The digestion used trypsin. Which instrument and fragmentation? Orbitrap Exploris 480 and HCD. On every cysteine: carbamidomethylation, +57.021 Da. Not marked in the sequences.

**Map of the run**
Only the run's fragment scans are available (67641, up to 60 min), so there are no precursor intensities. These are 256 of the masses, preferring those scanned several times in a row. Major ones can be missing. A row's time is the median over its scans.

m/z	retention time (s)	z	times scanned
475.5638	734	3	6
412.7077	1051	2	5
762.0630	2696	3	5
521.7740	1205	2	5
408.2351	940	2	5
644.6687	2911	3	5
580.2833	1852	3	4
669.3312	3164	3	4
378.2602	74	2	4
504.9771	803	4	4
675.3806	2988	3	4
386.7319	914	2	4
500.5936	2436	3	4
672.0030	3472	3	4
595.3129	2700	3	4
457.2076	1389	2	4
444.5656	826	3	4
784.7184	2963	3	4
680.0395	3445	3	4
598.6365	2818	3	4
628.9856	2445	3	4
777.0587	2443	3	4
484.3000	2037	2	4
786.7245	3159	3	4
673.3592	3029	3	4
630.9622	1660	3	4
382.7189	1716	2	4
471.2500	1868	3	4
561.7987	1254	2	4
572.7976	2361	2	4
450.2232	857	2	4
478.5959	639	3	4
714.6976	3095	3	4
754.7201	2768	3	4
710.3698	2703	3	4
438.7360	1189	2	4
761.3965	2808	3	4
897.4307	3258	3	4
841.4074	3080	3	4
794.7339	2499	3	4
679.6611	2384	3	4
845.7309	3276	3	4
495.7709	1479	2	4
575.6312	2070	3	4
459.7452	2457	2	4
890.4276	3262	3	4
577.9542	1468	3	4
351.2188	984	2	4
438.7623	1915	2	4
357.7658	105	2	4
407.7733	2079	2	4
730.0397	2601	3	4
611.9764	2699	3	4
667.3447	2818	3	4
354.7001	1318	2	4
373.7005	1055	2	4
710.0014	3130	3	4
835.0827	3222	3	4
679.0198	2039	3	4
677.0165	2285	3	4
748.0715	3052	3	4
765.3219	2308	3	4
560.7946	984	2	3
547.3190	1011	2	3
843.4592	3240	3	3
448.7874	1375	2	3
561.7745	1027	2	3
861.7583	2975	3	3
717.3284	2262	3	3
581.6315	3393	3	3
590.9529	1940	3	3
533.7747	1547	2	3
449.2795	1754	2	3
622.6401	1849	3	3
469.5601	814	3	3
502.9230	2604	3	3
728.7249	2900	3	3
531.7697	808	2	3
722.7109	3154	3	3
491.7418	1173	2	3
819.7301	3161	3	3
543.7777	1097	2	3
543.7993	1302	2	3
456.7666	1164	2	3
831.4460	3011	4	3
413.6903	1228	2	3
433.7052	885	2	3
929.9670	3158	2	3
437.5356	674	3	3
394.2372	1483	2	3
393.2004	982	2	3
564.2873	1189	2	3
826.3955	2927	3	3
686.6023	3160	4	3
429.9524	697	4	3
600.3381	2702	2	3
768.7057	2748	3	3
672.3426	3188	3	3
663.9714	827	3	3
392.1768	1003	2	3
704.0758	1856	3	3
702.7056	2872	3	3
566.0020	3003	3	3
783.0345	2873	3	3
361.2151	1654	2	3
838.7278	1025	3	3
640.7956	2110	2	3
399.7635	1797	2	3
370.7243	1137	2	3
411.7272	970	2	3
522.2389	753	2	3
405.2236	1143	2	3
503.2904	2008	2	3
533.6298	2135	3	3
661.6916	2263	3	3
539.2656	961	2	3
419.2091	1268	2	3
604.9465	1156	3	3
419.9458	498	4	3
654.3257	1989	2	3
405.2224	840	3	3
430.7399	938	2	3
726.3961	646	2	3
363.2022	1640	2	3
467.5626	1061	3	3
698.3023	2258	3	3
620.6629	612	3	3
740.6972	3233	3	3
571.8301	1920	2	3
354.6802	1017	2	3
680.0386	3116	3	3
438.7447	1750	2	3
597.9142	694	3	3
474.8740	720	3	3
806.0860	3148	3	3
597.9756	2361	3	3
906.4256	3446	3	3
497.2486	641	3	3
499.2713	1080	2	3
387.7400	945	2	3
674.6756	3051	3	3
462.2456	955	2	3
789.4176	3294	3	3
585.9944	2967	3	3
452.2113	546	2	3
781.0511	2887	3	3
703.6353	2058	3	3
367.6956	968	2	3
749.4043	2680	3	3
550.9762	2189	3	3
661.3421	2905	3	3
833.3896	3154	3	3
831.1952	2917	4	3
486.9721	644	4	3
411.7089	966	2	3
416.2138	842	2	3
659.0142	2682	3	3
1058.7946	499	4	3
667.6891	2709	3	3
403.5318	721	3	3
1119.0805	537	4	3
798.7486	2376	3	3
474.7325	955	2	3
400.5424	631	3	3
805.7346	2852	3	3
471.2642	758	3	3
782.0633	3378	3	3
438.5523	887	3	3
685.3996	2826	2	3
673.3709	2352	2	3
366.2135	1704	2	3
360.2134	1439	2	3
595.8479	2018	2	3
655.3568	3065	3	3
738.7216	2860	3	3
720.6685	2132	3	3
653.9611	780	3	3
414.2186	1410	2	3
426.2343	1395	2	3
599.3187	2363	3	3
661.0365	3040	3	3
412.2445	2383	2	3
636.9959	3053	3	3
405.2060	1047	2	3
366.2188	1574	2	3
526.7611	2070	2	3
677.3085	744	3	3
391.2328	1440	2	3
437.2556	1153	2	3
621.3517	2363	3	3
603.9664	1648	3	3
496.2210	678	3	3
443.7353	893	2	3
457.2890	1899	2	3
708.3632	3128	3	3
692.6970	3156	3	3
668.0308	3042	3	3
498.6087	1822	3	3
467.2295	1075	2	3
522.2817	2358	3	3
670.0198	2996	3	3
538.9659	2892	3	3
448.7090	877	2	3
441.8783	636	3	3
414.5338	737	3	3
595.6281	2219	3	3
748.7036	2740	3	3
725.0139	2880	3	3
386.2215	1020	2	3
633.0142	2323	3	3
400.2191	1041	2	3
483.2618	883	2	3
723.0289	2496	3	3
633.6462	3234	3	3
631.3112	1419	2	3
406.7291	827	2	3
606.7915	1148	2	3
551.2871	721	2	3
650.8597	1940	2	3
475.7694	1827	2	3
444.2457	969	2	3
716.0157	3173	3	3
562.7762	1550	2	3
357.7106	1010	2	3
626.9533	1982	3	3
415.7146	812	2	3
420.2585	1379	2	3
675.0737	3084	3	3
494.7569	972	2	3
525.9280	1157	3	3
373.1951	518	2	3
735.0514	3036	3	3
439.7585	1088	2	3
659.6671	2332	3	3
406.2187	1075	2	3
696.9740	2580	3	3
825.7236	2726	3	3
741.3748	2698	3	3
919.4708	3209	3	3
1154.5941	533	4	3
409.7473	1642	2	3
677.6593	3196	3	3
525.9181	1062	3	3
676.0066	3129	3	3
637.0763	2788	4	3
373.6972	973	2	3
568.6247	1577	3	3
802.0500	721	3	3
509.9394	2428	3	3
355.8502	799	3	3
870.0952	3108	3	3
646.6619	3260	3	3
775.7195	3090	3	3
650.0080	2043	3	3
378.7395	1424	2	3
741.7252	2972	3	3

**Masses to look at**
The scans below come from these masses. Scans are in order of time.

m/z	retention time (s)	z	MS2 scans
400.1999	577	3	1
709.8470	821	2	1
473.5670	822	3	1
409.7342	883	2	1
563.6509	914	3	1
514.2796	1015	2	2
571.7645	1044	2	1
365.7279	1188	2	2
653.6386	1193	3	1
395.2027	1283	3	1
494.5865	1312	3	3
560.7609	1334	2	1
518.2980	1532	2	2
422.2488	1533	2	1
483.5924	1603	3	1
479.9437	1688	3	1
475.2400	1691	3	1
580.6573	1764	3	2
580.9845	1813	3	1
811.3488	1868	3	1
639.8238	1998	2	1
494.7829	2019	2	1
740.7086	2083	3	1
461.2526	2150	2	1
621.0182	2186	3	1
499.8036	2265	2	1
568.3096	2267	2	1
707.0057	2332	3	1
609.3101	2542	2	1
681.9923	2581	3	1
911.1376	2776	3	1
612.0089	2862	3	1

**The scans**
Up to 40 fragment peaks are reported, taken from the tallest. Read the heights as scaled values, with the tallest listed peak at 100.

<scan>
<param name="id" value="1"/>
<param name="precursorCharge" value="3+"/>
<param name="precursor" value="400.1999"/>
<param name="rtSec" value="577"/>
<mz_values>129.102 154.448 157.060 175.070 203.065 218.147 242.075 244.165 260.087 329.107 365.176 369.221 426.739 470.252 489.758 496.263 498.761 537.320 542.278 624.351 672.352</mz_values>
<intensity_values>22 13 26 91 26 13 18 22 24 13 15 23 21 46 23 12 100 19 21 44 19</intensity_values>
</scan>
Marked peaks:
244.165: y2+ +PK
537.320: y4+ +HR
624.351: y5+ +S
369.221: y6++ +L
426.739: y7++ +D
470.252: y8++ +S
498.761: y9++ +G
542.278: y10++ +S
203.065: b2+ +DS
260.087: b3+ +G
129.102: y1-H2O+
489.758: y9-H2O++
242.075: b3-H2O+
329.107: b4-H2O+
175.070: a2+
Proposed sequence: DSGSDLSHRPK
Match probability: 99%

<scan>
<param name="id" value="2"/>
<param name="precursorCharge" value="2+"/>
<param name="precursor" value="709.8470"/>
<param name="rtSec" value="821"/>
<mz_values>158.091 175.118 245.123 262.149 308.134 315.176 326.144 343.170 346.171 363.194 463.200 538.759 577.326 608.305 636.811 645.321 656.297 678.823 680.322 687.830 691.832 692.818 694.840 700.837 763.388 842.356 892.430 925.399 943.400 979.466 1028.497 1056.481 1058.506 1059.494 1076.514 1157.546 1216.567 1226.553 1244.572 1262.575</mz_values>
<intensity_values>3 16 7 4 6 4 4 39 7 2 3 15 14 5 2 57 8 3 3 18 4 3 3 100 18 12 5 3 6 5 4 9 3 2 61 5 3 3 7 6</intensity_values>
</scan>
Marked peaks:
175.118: y1+ +R
262.149: y2+ +S
363.194: y3+ +T
577.326: y5+ +TL
763.388: y7+ +GE
892.430: y8+ +E
979.466: y9+ +S
1076.514: y10+ +P
538.759: y10++
645.321: y12++ +GR
343.170: b3+ +EGR
656.297: b6+ +PSE
842.356: b8+ +GE
943.400: b9+ +T
1056.481: b10+ +L
1157.546: b11+ +T
1244.572: b12+ +S
158.091: y1-NH3+
245.123: y2-NH3+
346.171: y3-NH3+
1058.506: y10-H2O+
1059.494: y10-NH3+
608.305: y11-NH3++
636.811: y12-NH3++
326.144: b3-NH3+
925.399: b9-H2O+
463.200: b9-H2O++
1226.553: b12-H2O+
315.176: a3+
1028.497: a10+
1216.567: a12+
700.837: precursor-H2O++
Proposed sequence: EGRPSEGETLTSR
Match probability: 99%

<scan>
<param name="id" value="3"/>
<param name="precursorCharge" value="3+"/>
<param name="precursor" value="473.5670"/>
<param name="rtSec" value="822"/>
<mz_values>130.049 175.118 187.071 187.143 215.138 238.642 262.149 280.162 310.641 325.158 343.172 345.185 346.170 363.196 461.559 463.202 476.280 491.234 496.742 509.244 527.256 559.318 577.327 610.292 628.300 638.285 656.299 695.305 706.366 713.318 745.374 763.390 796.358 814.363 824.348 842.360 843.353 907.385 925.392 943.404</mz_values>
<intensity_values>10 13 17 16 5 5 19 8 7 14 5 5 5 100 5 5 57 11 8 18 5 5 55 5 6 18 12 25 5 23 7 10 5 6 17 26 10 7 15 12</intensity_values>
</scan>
The same neutral mass as scan 2, at another charge and at about the same time. Recurring here: that scan's b6+, b8+, b9+, y1+, y2+, y3+, y5+ and y7+.
Marked peaks:
175.118: y1+ +R
262.149: y2+ +S
363.196: y3+ +T
476.280: y4+ +L
238.642: y4++
577.327: y5+ +T
706.366: y6+ +E
763.390: y7+ +G
187.071: b2+ +EG
343.172: b3+ +R
527.256: b5+ +PS
656.299: b6+ +E
713.318: b7+ +G
842.360: b8+ +E
943.404: b9+ +T
345.185: y3-H2O+
346.170: y3-NH3+
559.318: y5-H2O+
280.162: y5-H2O++
745.374: y7-H2O+
325.158: b3-H2O+
509.244: b5-H2O+
638.285: b6-H2O+
695.305: b7-H2O+
824.348: b8-H2O+
925.392: b9-H2O+
463.202: b9-H2O++
628.300: a6+
814.363: a8+
187.143: internal TL-CO
215.138: internal TL
Proposed sequence: EGRPSEGETLTSR
Match probability: 99%

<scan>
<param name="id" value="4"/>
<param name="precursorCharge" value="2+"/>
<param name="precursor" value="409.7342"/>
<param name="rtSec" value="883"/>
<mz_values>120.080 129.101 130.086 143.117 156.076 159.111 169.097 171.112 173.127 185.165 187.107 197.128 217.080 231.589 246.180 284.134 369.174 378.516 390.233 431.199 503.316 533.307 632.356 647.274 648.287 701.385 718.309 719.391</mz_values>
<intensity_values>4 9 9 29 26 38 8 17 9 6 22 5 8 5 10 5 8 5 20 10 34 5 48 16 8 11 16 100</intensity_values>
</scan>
Marked peaks:
246.180: y2+ +VK
390.233: y4+ +GS
503.316: y5+ +I
632.356: y6+ +E
719.391: y7+ +S
187.107: b2+ +VS
129.101: y1-H2O+
130.086: y1-NH3+
701.385: y7-H2O+
169.097: b2-H2O+
159.111: a2+
143.117: internal IG-CO
171.112: internal IG
217.080: internal SE
Proposed sequence: VSEIGSVK
Match probability: 99%

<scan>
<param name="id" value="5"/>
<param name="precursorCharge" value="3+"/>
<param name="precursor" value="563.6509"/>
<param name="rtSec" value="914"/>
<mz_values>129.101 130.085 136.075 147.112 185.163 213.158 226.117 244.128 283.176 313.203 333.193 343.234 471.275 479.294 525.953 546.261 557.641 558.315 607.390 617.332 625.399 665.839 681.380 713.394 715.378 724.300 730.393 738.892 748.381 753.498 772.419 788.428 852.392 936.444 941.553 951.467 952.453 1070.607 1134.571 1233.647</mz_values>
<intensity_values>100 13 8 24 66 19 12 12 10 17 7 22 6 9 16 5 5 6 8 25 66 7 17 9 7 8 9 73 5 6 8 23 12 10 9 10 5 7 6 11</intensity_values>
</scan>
Marked peaks:
147.112: y1+ +K
343.234: y3+ +PV
625.399: y6+ +PGK
313.203: y6++
753.498: y7+ +K
941.553: y9+ +GM
471.275: y9++
1070.607: y10+ +E
1233.647: y11+ +Y
617.332: y11++
681.380: y12++ +K
738.892: y13++ +D
788.428: y14++ +V
525.953: y14+++
213.158: b2+ +IV
748.381: b6+
936.444: b8+ +GM
129.101: y1-H2O+
130.085: y1-NH3+
185.163: a2+
557.641: precursor-H2O+++
244.128: internal DK
283.176: internal KPG
479.294: internal PGKPV
136.075: immonium Y
Proposed sequence: IVDKYEGMKPGKPVK
Match probability: 99%

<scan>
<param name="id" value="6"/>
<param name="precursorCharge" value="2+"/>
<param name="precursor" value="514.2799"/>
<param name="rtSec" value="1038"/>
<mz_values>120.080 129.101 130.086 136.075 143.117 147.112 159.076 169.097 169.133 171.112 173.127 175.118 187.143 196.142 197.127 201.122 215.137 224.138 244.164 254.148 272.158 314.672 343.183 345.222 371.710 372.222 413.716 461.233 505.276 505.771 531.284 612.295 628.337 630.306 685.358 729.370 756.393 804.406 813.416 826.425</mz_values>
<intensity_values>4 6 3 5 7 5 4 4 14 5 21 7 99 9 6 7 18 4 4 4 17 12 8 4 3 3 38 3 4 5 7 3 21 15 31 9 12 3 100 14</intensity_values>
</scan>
Marked peaks:
175.118: y1+ +R
345.222: y3+ +VA
531.284: y5+ +GE
628.337: y6+ +P
314.672: y6++
685.358: y7+ +G
343.183: y7++
756.393: y8+ +A
813.416: y9+ +G
215.137: b2+ +TL
272.158: b3+ +G
197.127: b2-H2O+
254.148: b3-H2O+
187.143: a2+
244.164: a3+
505.276: precursor-H2O++
143.117: internal LG-CO
171.112: internal LG
Proposed sequence: TLGAGPGEVAR
Match probability: 99%

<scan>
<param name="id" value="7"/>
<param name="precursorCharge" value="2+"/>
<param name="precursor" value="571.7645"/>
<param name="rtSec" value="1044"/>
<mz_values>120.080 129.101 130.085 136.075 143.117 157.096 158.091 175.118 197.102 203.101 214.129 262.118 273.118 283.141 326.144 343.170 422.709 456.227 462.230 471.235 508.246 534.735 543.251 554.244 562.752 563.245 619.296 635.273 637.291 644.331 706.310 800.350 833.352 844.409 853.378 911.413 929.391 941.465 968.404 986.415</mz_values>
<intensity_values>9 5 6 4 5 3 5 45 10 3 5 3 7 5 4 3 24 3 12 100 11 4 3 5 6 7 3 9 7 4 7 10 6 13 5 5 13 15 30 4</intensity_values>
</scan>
Marked peaks:
175.118: y1+ +R
508.246: y4+ +AFD
637.291: y5+ +E
800.350: y6+ +Y
929.391: y7+ +E
543.251: y8++ +R
214.129: b2+ +GR
343.170: b3+ +E
635.273: b5+ +YE
706.310: b6+ +A
853.378: b7+ +F
968.404: b8+ +D
158.091: y1-NH3+
273.118: y2-NH3+
534.735: y8-NH3++
197.102: b2-NH3+
326.144: b3-NH3+
562.752: precursor-H2O++
563.245: precursor-NH3++
120.080: immonium F
136.075: immonium Y
Proposed sequence: GREYEAFDR
Match probability: 99%

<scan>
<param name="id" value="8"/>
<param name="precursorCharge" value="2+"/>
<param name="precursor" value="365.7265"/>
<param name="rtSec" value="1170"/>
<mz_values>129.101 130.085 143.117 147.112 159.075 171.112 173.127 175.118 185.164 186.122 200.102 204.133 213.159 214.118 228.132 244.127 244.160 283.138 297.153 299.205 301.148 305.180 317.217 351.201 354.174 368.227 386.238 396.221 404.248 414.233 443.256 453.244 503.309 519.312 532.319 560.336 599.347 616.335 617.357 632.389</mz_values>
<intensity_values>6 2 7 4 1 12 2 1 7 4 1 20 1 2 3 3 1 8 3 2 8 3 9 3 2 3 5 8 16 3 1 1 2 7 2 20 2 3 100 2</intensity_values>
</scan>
Marked peaks:
147.112: y1+ +K
204.133: y2+ +G
317.217: y3+ +I
404.248: y4+ +S
560.336: y6+ +GV
617.357: y7+ +G
171.112: b2+ +IG
228.132: b3+ +G
414.233: b5+ +VS
129.101: y1-H2O+
130.085: y1-NH3+
186.122: y2-H2O+
299.205: y3-H2O+
386.238: y4-H2O+
599.347: y7-H2O+
396.221: b5-H2O+
143.117: a2+
214.118: internal GGV
244.127: internal GVS
301.148: internal GGVS
Proposed sequence: IGGVSIGK
Match probability: 99%

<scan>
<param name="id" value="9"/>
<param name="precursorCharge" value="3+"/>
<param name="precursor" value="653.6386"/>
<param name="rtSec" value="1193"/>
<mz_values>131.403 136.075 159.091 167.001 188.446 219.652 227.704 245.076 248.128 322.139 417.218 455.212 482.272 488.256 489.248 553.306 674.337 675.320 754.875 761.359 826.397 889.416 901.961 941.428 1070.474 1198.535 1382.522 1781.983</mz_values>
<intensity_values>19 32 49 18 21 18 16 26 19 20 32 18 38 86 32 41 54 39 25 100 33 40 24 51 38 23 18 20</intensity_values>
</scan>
Marked peaks:
417.218: y3+ +QNR
488.256: y4+ +A
674.337: y5+ +W
761.359: y6+ +S
889.416: y7+ +Q
482.272: b4+
553.306: b5+ +A
826.397: b8+ +TGN(+0.98)
941.428: b9+ +D
1070.474: b10+ +E
1198.535: b11+ +Q
245.076: internal DE
159.091: immonium W
Proposed sequence: ERPVATGN(+0.98)DEQSWAQNR
Match probability: 95%

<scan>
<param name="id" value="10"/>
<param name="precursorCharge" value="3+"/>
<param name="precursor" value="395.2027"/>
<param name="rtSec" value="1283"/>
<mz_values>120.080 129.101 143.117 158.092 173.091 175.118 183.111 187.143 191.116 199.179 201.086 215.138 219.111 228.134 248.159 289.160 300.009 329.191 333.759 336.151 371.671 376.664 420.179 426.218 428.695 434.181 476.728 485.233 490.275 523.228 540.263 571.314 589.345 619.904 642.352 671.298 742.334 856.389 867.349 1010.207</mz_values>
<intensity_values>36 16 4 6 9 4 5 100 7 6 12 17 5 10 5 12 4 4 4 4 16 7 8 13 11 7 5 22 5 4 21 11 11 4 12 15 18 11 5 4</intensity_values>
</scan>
Marked peaks:
175.118: y1+ +R
289.160: y3+ +GG
426.218: y4+ +H
540.263: y5+ +N
671.298: y6+ +M
336.151: y6++
742.334: y7+ +A
371.671: y7++
856.389: y8+ +N
428.695: y8++
485.233: y9++ +L
215.138: b2+ +TL
476.728: b9++
158.092: y1-NH3+
523.228: y5-NH3+
420.179: y8-NH3++
187.143: a2+
228.134: internal LN
Proposed sequence: TLLNAMNHGGR
Match probability: 90%

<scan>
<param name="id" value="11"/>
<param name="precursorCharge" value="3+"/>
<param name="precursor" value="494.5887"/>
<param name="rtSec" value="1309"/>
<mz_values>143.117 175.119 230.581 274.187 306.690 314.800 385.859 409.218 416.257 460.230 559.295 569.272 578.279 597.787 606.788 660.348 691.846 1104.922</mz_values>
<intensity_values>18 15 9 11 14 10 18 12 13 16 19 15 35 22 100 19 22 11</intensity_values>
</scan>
Marked peaks:
175.119: y1+ +R
460.230: y4+ +GPM
559.295: y5+ +V
660.348: y6+ +T
578.279: y11++
606.788: y12++ +G
691.846: y14++ +GI
569.272: y11-H2O++
597.787: y12-H2O++
Proposed sequence: VGIGPSSSHTVGPMR
Match probability: 99%

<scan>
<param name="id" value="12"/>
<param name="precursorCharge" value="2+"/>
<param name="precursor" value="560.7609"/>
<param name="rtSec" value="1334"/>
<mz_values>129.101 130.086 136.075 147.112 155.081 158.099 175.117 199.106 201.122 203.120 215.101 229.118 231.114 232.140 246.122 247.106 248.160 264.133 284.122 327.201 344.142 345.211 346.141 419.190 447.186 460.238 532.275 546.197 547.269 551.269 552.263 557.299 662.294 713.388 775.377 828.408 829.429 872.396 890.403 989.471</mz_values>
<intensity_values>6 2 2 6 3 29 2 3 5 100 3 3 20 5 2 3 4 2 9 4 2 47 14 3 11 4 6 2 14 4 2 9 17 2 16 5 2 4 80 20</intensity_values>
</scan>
Marked peaks:
147.112: y1+ +K
248.160: y2+ +T
345.211: y3+ +P
460.238: y4+ +D
547.269: y5+ +S
662.294: y6+ +D
775.377: y7+ +L
890.403: y8+ +D
989.471: y9+ +V
231.114: b2+ +MV
346.141: b3+ +D
129.101: y1-H2O+
130.086: y1-NH3+
327.201: y3-H2O+
872.396: y8-H2O+
203.120: a2+
199.106: internal PT
201.122: internal DL-CO
215.101: internal VD
229.118: internal DL
344.142: internal DLD
Proposed sequence: MVDLDSDPTK
Match probability: 99%

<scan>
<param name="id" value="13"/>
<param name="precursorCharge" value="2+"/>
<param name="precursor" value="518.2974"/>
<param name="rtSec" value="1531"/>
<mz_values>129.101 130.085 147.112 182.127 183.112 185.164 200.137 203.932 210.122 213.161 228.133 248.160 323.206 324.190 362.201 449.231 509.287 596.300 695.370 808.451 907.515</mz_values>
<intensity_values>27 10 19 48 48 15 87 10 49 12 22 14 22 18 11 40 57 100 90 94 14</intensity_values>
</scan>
Marked peaks:
147.112: y1+ +K
248.160: y2+ +T
362.201: y3+ +N
449.231: y4+ +S
596.300: y5+ +F
695.370: y6+ +V
808.451: y7+ +I
907.515: y8+ +V
228.133: b2+ +QV
129.101: y1-H2O+
130.085: y1-NH3+
210.122: b2-H2O+
323.206: b3-H2O+
324.190: b3-NH3+
200.137: a2+
509.287: precursor-H2O++
Proposed sequence: QVIVFSNTK
Match probability: 99%

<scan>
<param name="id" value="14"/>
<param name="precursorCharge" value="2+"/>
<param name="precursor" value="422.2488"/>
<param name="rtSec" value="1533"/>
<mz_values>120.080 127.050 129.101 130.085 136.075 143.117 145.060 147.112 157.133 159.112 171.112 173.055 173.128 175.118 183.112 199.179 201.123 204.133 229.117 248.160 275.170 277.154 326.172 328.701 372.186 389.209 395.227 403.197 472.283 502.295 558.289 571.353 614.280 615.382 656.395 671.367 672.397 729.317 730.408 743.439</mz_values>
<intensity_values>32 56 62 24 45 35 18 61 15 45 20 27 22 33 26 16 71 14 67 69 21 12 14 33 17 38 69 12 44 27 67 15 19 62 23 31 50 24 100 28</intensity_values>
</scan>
Marked peaks:
147.112: y1+ +K
204.133: y2+ +G
275.170: y3+ +A
389.209: y4+ +N
502.295: y5+ +I
615.382: y6+ +L
730.408: y7+ +D
229.117: b2+ +ID
129.101: y1-H2O+
130.085: y1-NH3+
372.186: y4-NH3+
201.123: a2+
Proposed sequence: IDLINAGK
Match probability: 99%

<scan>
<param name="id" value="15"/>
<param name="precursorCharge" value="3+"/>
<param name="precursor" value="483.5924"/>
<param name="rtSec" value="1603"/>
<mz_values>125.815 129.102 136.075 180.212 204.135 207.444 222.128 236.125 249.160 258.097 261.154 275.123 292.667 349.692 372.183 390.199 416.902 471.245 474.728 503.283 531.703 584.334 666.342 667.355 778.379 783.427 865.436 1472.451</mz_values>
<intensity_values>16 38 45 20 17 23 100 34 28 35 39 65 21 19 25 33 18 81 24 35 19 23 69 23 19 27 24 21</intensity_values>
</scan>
Marked peaks:
204.135: y2+ +GK
261.154: y3+ +G
390.199: y4+ +E
503.283: y5+ +L
666.342: y6+ +Y
865.436: y8+ +AQ
275.123: b2+ +HH
372.183: b3+ +P
471.245: b4+ +V
236.125: b4++
584.334: b5+ +L
292.667: b5++
783.427: b7+ +AQ
129.102: y1-H2O+
136.075: immonium Y
Proposed sequence: HHPVLAQYLEGGK
Match probability: 99%

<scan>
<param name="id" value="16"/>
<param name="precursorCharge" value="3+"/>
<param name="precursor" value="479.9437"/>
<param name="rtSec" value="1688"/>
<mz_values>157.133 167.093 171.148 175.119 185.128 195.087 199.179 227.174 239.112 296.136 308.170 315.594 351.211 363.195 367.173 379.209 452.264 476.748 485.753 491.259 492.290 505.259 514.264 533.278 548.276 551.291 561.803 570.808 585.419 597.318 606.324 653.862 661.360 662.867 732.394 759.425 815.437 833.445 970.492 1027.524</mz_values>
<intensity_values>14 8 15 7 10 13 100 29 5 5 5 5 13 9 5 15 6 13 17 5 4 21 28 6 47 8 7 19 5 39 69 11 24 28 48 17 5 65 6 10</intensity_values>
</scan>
Marked peaks:
175.119: y1+ +R
363.195: y3+ +TS
491.259: y4+ +Q
548.276: y5+ +G
661.360: y6+ +I
732.394: y7+ +A
833.445: y8+ +T
970.492: y9+ +H
485.753: y9++
1027.524: y10+ +G
514.264: y10++
570.808: y11++ +L
606.324: y12++ +A
662.867: y13++ +L
227.174: b2+ +LL
815.437: y8-H2O+
476.748: y9-H2O++
505.259: y10-H2O++
561.803: y11-H2O++
597.318: y12-H2O++
653.862: y13-H2O++
199.179: a2+
157.133: internal LA-CO
167.093: internal GH-CO
185.128: internal LA
195.087: internal GH
239.112: internal HT
296.136: internal GHT
308.170: internal LGH
367.173: internal GHTA
379.209: internal ALGH
Proposed sequence: LLALGHTAIGQTSR
Match probability: 99%

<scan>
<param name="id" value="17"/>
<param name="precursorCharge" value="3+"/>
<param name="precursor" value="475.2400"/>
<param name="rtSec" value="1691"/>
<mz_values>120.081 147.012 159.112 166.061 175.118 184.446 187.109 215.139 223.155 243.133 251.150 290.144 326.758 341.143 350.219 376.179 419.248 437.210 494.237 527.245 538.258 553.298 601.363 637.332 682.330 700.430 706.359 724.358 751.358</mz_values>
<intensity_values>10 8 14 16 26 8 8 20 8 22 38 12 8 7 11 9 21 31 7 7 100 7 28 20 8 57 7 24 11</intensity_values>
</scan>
Marked peaks:
175.118: y1+ +R
290.144: y2+ +D
437.210: y3+ +F
538.258: y4+ +T
637.332: y5+ +V
724.358: y6+ +S
243.133: b2+ +LE
553.298: b6-H2O+
682.330: b7-H2O+
215.139: a2+
120.081: immonium F
Proposed sequence: LEVATGESVTFDR
Match probability: 99%

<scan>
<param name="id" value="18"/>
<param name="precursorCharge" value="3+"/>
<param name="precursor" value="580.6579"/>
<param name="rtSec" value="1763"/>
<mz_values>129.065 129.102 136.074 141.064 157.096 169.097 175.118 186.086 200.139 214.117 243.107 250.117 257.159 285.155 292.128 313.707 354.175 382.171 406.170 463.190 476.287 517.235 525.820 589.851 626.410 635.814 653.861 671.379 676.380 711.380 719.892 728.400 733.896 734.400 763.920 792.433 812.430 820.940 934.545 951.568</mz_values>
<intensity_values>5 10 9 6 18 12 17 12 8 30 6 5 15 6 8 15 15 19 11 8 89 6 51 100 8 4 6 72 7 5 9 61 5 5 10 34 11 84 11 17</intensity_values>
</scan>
Marked peaks:
175.118: y1+ +R
626.410: y5+
313.707: y5++
951.568: y8+ +PVE
476.287: y8++
525.820: y9++ +V
589.851: y10++ +Q
671.379: y11++ +Y
728.400: y12++ +N
763.920: y13++ +A
792.433: y14++ +G
820.940: y15++ +G
157.096: b2+ +VG
214.117: b3+ +G
285.155: b4+ +A
733.896: b14++
257.159: y2-NH3+
934.545: y8-NH3+
719.892: y12-NH3++
812.430: y15-NH3++
382.171: b5-NH3+
129.102: a2+
129.065: internal GA
186.086: internal AN
243.107: internal GAN
292.128: internal YQ
406.170: internal NYQ
136.074: immonium Y
734.400: b14++ M+1
Proposed sequence: VGGANYQVPVEVRPVR
Match probability: 99%

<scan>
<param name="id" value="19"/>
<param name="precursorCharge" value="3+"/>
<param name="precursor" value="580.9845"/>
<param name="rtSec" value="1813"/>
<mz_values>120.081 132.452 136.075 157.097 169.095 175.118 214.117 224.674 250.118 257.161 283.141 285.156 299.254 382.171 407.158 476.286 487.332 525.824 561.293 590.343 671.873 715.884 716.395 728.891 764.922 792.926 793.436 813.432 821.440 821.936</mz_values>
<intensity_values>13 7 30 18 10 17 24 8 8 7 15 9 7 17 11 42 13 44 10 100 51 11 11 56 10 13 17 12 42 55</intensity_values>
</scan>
Relative to scan 18, the neutral mass is about 0.98 Da heavier. Recurring here: that scan's b2+, b3+, b4+, y1+, y8++ and y9++. Shifted by that mass, divided by the ion's charge: that scan's y10++ to 590.343, y11++ to 671.873, y12++ to 728.891, y14++ to 792.926, y15++ to 821.440.
Marked peaks:
175.118: y1+ +R
476.286: y8++
525.824: y9++ +V
590.343: y10++ +Q(+0.98)
671.873: y11++ +Y
728.891: y12++ +N
792.926: y14++ +GA
821.440: y15++ +G
157.097: b2+ +VG
214.117: b3+ +G
285.156: b4+ +A
257.161: y2-NH3+
382.171: b5-NH3+
407.158: internal NYQ(+0.98)
136.075: immonium Y
821.936: y15++ M+1
Proposed sequence: VGGANYQ(+0.98)VPVEVRPVR
Match probability: 99%

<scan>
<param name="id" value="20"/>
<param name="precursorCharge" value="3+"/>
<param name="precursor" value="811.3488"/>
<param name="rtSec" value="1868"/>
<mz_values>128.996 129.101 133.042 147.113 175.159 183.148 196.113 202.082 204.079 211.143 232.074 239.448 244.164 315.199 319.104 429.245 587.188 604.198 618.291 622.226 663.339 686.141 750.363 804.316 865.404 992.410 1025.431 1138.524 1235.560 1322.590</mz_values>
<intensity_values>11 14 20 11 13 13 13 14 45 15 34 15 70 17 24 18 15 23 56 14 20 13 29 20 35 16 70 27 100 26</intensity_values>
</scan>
Marked peaks:
147.113: y1+ +K
244.164: y2+ +P
315.199: y3+ +A
429.245: y4+ +N
663.339: y6+ +SF
750.363: y7+ +S
865.404: y8+ +D
1025.431: y9+ +C
1138.524: y10+ +L
1235.560: y11+ +P
618.291: y11++
1322.590: y12+ +S
232.074: b2+ +CA
319.104: b3+ +S
622.226: b6+ +ESS
129.101: y1-H2O+
604.198: b6-H2O+
804.316: b8-H2O+
133.042: a1+
204.079: a2+
183.148: internal PL-CO
202.082: internal SN
211.143: internal PL
Proposed sequence: CASESSISSSNSPLCDSSFNAPK
Match probability: 99%

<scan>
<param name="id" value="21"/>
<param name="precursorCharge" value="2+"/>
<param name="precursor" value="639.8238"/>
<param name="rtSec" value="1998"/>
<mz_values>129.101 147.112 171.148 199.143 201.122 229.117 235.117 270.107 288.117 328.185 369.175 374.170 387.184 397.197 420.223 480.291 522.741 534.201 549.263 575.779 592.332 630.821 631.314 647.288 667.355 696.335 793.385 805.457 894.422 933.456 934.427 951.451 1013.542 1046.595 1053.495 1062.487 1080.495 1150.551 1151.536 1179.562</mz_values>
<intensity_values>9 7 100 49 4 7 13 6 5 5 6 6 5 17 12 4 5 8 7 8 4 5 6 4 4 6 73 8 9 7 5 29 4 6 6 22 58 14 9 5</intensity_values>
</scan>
Marked peaks:
147.112: y1+ +K
420.223: y3+ +CL
549.263: y4+ +E
696.335: y5+ +F
793.385: y6+ +P
397.197: y6++
894.422: y7+ +T
951.451: y8+ +G
1080.495: y9+ +E
1179.562: y10+ +V
199.143: b2+ +VV
328.185: b3+ +E
129.101: y1-H2O+
934.427: y8-NH3+
1062.487: y9-H2O+
171.148: a2+
630.821: precursor-H2O++
201.122: internal VE-CO
229.117: internal VE
270.107: internal EGT-H2O
288.117: internal EGT
374.170: internal PFE
387.184: internal VEGT
534.201: internal PFEC
Proposed sequence: VVEGTPFECLK
Match probability: 99%

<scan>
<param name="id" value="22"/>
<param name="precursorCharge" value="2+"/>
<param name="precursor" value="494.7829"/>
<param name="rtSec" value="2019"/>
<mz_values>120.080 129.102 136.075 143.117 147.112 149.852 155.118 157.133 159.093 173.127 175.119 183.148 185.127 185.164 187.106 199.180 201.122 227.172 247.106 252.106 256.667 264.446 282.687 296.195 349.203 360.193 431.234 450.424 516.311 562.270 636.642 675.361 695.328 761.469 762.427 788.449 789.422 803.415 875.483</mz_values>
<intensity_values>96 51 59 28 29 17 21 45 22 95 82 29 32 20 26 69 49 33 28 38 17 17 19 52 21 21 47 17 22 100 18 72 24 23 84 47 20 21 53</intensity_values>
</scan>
Marked peaks:
175.119: y1+ +R
360.193: y3+ +GQ
431.234: y4+ +A
562.270: y5+ +M
675.361: y6+ +L
788.449: y7+ +L
875.483: y8+ +S
201.122: b2+ +LS
296.195: b3-H2O+
173.127: a2+
Proposed sequence: LSLLMAGQR
Match probability: 99%

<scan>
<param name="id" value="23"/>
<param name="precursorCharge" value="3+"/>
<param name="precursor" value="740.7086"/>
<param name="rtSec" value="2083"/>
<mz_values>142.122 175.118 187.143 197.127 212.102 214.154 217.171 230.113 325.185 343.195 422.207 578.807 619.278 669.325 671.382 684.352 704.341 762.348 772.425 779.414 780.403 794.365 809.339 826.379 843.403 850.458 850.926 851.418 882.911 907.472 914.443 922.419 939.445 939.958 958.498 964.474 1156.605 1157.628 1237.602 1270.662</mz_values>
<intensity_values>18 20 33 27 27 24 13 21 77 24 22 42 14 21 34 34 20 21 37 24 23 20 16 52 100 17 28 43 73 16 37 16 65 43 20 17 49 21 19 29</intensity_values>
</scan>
Marked peaks:
175.118: y1+ +R
843.403: y7+
422.207: y7++
914.443: y8+ +A
619.278: y11++ +GEH
704.341: y13++ +AV
826.379: y15++ +ED
882.911: y16++ +L
939.445: y17++ +I
669.325: y18+++ +Q
343.195: b3+ +LTQ
779.414: y7-CH4SO+
197.127: b2-H2O+
325.185: b3-H2O+
850.926: b16-H2O++
851.418: b16-NH3++
187.143: a2+
212.102: internal TQ-H2O
230.113: internal TQ
Proposed sequence: LTQILEDAVGEHAPPM(+15.99)VNNR
Match probability: 90%

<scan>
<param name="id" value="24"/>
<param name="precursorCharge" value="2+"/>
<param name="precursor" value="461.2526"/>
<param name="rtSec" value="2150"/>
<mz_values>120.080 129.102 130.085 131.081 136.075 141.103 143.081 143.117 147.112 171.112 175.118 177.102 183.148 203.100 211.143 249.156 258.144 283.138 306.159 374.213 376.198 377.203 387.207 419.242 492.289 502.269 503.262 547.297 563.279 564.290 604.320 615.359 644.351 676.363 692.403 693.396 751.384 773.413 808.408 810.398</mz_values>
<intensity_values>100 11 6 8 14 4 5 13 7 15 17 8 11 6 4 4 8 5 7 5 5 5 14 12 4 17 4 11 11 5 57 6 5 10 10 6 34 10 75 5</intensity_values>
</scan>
Marked peaks:
175.118: y1+ +R
306.159: y2+ +M
419.242: y3+ +I
547.297: y5+ +AG
604.320: y6+ +G
751.384: y7+ +F
376.198: y7++
808.408: y8+ +G
171.112: b2+ +IG
503.262: b6+
143.117: a2+
120.080: immonium F
Proposed sequence: IGFGAGIMR
Match probability: 70%
Alternative assignments: something unlisted 30%

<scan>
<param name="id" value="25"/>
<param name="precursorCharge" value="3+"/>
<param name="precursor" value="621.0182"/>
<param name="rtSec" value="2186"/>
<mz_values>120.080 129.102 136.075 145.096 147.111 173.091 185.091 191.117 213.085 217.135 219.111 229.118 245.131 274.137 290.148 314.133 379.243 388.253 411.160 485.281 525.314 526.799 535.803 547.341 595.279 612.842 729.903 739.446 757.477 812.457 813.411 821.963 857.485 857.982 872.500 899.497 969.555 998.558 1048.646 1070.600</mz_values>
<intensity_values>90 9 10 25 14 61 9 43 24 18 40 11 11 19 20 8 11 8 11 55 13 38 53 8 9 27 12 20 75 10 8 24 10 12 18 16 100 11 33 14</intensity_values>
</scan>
Marked peaks:
147.111: y1+ +K
388.253: y4+ +GAL
525.314: y5+ +H
739.446: y7+ +TL
1048.646: y10+ +PLV
729.903: y14++
821.963: y16++ +AL
857.485: y17++ +A
219.111: b2+ +FA
290.148: b3+ +A
129.102: y1-H2O+
191.117: a2+
411.160: internal SGHE
120.080: immonium F
857.982: y17++ M+1
Proposed sequence: FAALSGHEPLVTLHGALK
Match probability: 99%

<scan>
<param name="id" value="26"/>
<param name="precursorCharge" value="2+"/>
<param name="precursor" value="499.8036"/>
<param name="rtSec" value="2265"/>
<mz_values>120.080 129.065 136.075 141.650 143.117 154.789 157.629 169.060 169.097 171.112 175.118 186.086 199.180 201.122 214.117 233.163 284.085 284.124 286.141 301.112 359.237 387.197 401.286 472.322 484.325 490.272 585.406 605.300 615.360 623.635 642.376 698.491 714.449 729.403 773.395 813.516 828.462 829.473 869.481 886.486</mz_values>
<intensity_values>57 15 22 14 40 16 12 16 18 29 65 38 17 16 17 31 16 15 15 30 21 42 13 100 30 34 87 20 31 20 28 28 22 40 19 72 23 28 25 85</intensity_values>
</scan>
Marked peaks:
175.118: y1+ +R
359.237: y3+ +LA
472.322: y4+ +L
585.406: y5+ +L
698.491: y6+ +I
813.516: y7+ +D
186.086: b2+ +GQ
301.112: b3+ +D
169.060: b2-NH3+
284.085: b3-NH3+
Proposed sequence: GQDILLLAR
Match probability: 95%

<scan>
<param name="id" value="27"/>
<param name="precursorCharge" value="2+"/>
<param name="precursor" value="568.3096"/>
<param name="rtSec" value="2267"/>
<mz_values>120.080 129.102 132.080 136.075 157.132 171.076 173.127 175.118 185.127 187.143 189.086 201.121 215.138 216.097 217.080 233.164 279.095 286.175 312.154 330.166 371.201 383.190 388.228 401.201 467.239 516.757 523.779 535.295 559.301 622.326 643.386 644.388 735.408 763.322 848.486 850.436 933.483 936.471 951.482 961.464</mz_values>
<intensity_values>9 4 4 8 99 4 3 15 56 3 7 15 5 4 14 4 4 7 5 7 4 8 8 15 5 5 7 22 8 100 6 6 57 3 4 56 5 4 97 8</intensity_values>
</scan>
Marked peaks:
175.118: y1+ +R
388.228: y3+ +NV
535.295: y4+ +F
622.326: y5+ +S
735.408: y6+ +I
850.436: y7+ +D
951.482: y8+ +T
185.127: b2+ +AL
286.175: b3+ +T
401.201: b4+ +D
371.201: y3-NH3+
467.239: y8-H2O++
523.779: y9-H2O++
383.190: b4-H2O+
157.132: a2+
559.301: precursor-H2O++
173.127: internal IS-CO
187.143: internal LT-CO
189.086: internal TD-CO
201.121: internal IS
215.138: internal LT
217.080: internal TD
312.154: internal LTD-H2O
330.166: internal LTD
120.080: immonium F
Proposed sequence: ALTDISFNVR
Match probability: 99%

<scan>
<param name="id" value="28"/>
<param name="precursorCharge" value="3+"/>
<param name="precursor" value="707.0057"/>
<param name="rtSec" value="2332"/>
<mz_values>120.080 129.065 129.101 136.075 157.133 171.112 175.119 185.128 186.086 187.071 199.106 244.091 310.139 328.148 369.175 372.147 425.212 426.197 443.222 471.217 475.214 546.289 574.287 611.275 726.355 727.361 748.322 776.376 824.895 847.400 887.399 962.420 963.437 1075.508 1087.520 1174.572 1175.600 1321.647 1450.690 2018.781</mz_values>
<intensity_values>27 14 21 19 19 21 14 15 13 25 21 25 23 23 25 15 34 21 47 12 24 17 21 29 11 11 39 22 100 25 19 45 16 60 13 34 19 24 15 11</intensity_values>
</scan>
Marked peaks:
175.119: y1+ +R
425.212: y3+ +SY
611.275: y5+ +GE
748.322: y6+ +H
847.400: y7+ +V
962.420: y8+ +D
1075.508: y9+ +I
1174.572: y10+ +V
1321.647: y11+ +F
1450.690: y12+ +E
776.376: y13++ +T
824.895: y14++ +P
129.065: b2+ +AG
186.086: b3+ +G
372.147: b5+ +EG
471.217: b6+ +V
443.222: a6+
171.112: internal PT-CO
187.071: internal GE
199.106: internal PT
244.091: internal GGE
310.139: internal PTE-H2O
328.148: internal PTE
475.214: internal PTEF
574.287: internal PTEFV
120.080: immonium F
136.075: immonium Y
Proposed sequence: AGGEGVPTEFVIDVHGESYR
Match probability: 99%

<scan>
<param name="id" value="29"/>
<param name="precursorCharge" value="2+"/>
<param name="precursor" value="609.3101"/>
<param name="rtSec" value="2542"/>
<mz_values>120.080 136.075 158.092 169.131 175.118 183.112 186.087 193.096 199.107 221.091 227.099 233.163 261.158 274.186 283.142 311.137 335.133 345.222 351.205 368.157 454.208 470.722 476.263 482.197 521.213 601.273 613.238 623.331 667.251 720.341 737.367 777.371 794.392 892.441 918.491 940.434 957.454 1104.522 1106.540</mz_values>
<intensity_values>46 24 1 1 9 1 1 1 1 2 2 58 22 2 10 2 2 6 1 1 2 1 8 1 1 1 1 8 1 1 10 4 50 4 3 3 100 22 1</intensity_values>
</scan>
Marked peaks:
175.118: y1+ +R
274.186: y2+ +V
345.222: y3+ +A
476.263: y4+ +M
623.331: y5+ +F
737.367: y6+ +N
794.392: y7+ +G
957.454: y8+ +Y
1104.522: y9+ +F
261.158: b2+ +IF
158.092: y1-NH3+
720.341: y6-NH3+
777.371: y7-NH3+
940.434: y8-NH3+
470.722: y8-NH3++
233.163: a2+
193.096: internal YG-CO
221.091: internal YG
283.142: internal FY-CO
311.137: internal FY
335.133: internal YGN
368.157: internal FYG
482.197: internal FYGN
120.080: immonium F
136.075: immonium Y
Proposed sequence: IFYGNFMAVR
Match probability: 99%

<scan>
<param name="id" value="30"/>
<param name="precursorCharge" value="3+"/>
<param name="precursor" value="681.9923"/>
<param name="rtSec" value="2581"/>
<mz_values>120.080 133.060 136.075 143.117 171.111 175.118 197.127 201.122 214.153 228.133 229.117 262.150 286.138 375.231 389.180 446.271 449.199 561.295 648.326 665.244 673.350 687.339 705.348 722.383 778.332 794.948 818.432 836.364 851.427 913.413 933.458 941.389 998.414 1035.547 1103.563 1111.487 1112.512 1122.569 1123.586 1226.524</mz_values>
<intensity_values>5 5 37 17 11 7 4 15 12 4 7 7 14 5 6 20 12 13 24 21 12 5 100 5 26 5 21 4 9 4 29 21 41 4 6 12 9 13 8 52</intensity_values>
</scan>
Marked peaks:
175.118: y1+ +R
262.150: y2+ +S
375.231: y3+ +I
446.271: y4+ +A
561.295: y5+ +D
648.326: y6+ +S
705.348: y7+ +G
818.432: y8+ +I
933.458: y9+ +D
1103.563: y11+ +GL
665.244: b5+
778.332: b6+ +I
941.389: b7+ +Y
998.414: b8+ +G
1226.524: b10+ +LD
687.339: y7-H2O+
143.117: internal GL-CO
171.111: internal GL
201.122: internal IS
229.117: internal DI
286.138: internal GLD
449.199: internal DIYG
136.075: immonium Y
Proposed sequence: DDRYDIYGLDIGSDAISR
Match probability: 99%

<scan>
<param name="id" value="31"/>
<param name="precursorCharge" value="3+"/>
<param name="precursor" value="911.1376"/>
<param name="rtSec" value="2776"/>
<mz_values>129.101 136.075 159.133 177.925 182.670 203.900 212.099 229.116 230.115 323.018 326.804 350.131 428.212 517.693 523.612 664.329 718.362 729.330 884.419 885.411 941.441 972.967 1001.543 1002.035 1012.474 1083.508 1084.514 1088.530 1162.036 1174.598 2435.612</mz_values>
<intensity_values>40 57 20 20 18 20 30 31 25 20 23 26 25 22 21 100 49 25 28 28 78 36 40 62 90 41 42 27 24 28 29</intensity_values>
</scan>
Marked peaks: none made
Proposed sequence: unassigned

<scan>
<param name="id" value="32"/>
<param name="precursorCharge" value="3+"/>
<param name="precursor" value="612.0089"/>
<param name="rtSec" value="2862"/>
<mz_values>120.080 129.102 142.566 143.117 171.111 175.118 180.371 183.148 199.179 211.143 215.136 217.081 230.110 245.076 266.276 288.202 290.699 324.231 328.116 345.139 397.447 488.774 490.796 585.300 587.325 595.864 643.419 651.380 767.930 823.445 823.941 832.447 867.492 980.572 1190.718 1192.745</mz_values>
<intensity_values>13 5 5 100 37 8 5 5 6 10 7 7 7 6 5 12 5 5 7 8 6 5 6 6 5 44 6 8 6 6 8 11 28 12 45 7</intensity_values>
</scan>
Marked peaks:
175.118: y1+ +R
288.202: y2+ +L
643.419: y5+ +LIE
867.492: y7+ +SH
980.572: y8+ +I
490.796: y8++
1190.718: y10+ +PL
595.864: y10++
767.930: y13++ +DTQ
832.447: y14++ +E
171.111: b2+ +AV
651.380: y11-NH3++
823.445: y14-H2O++
823.941: y14-NH3++
143.117: a2+
183.148: internal PL-CO
211.143: internal PL
217.081: internal DT
245.076: internal ED
345.139: internal DTQ
Proposed sequence: AVEDTQPLISHLIELR
Match probability: 99%

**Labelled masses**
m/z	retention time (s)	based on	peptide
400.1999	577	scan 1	DSGSDLSHRPK
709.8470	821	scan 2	EGRPSEGETLTSR
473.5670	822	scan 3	EGRPSEGETLTSR
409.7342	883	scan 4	VSEIGSVK
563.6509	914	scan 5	IVDKYEGMKPGKPVK
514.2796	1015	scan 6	TLGAGPGEVAR
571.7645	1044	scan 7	GREYEAFDR
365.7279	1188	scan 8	IGGVSIGK
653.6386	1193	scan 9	ERPVATGN(+0.98)DEQSWAQNR
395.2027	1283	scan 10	TLLNAMNHGGR
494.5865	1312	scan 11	VGIGPSSSHTVGPMR
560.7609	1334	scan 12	MVDLDSDPTK
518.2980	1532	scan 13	QVIVFSNTK
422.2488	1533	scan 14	IDLINAGK
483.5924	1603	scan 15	HHPVLAQYLEGGK
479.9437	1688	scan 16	LLALGHTAIGQTSR
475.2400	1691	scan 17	LEVATGESVTFDR
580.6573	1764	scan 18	VGGANYQVPVEVRPVR
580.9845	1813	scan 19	VGGANYQ(+0.98)VPVEVRPVR
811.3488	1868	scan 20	CASESSISSSNSPLCDSSFNAPK
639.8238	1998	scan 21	VVEGTPFECLK
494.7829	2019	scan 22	LSLLMAGQR
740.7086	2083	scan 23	LTQILEDAVGEHAPPM(+15.99)VNNR
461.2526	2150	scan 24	IGFGAGIMR (uncertain)
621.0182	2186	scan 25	FAALSGHEPLVTLHGALK
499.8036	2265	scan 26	GQDILLLAR
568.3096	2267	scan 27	ALTDISFNVR
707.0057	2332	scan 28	AGGEGVPTEFVIDVHGESYR
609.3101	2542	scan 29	IFYGNFMAVR
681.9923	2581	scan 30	DDRYDIYGLDIGSDAISR
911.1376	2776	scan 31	unassigned
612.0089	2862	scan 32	AVEDTQPLISHLIELR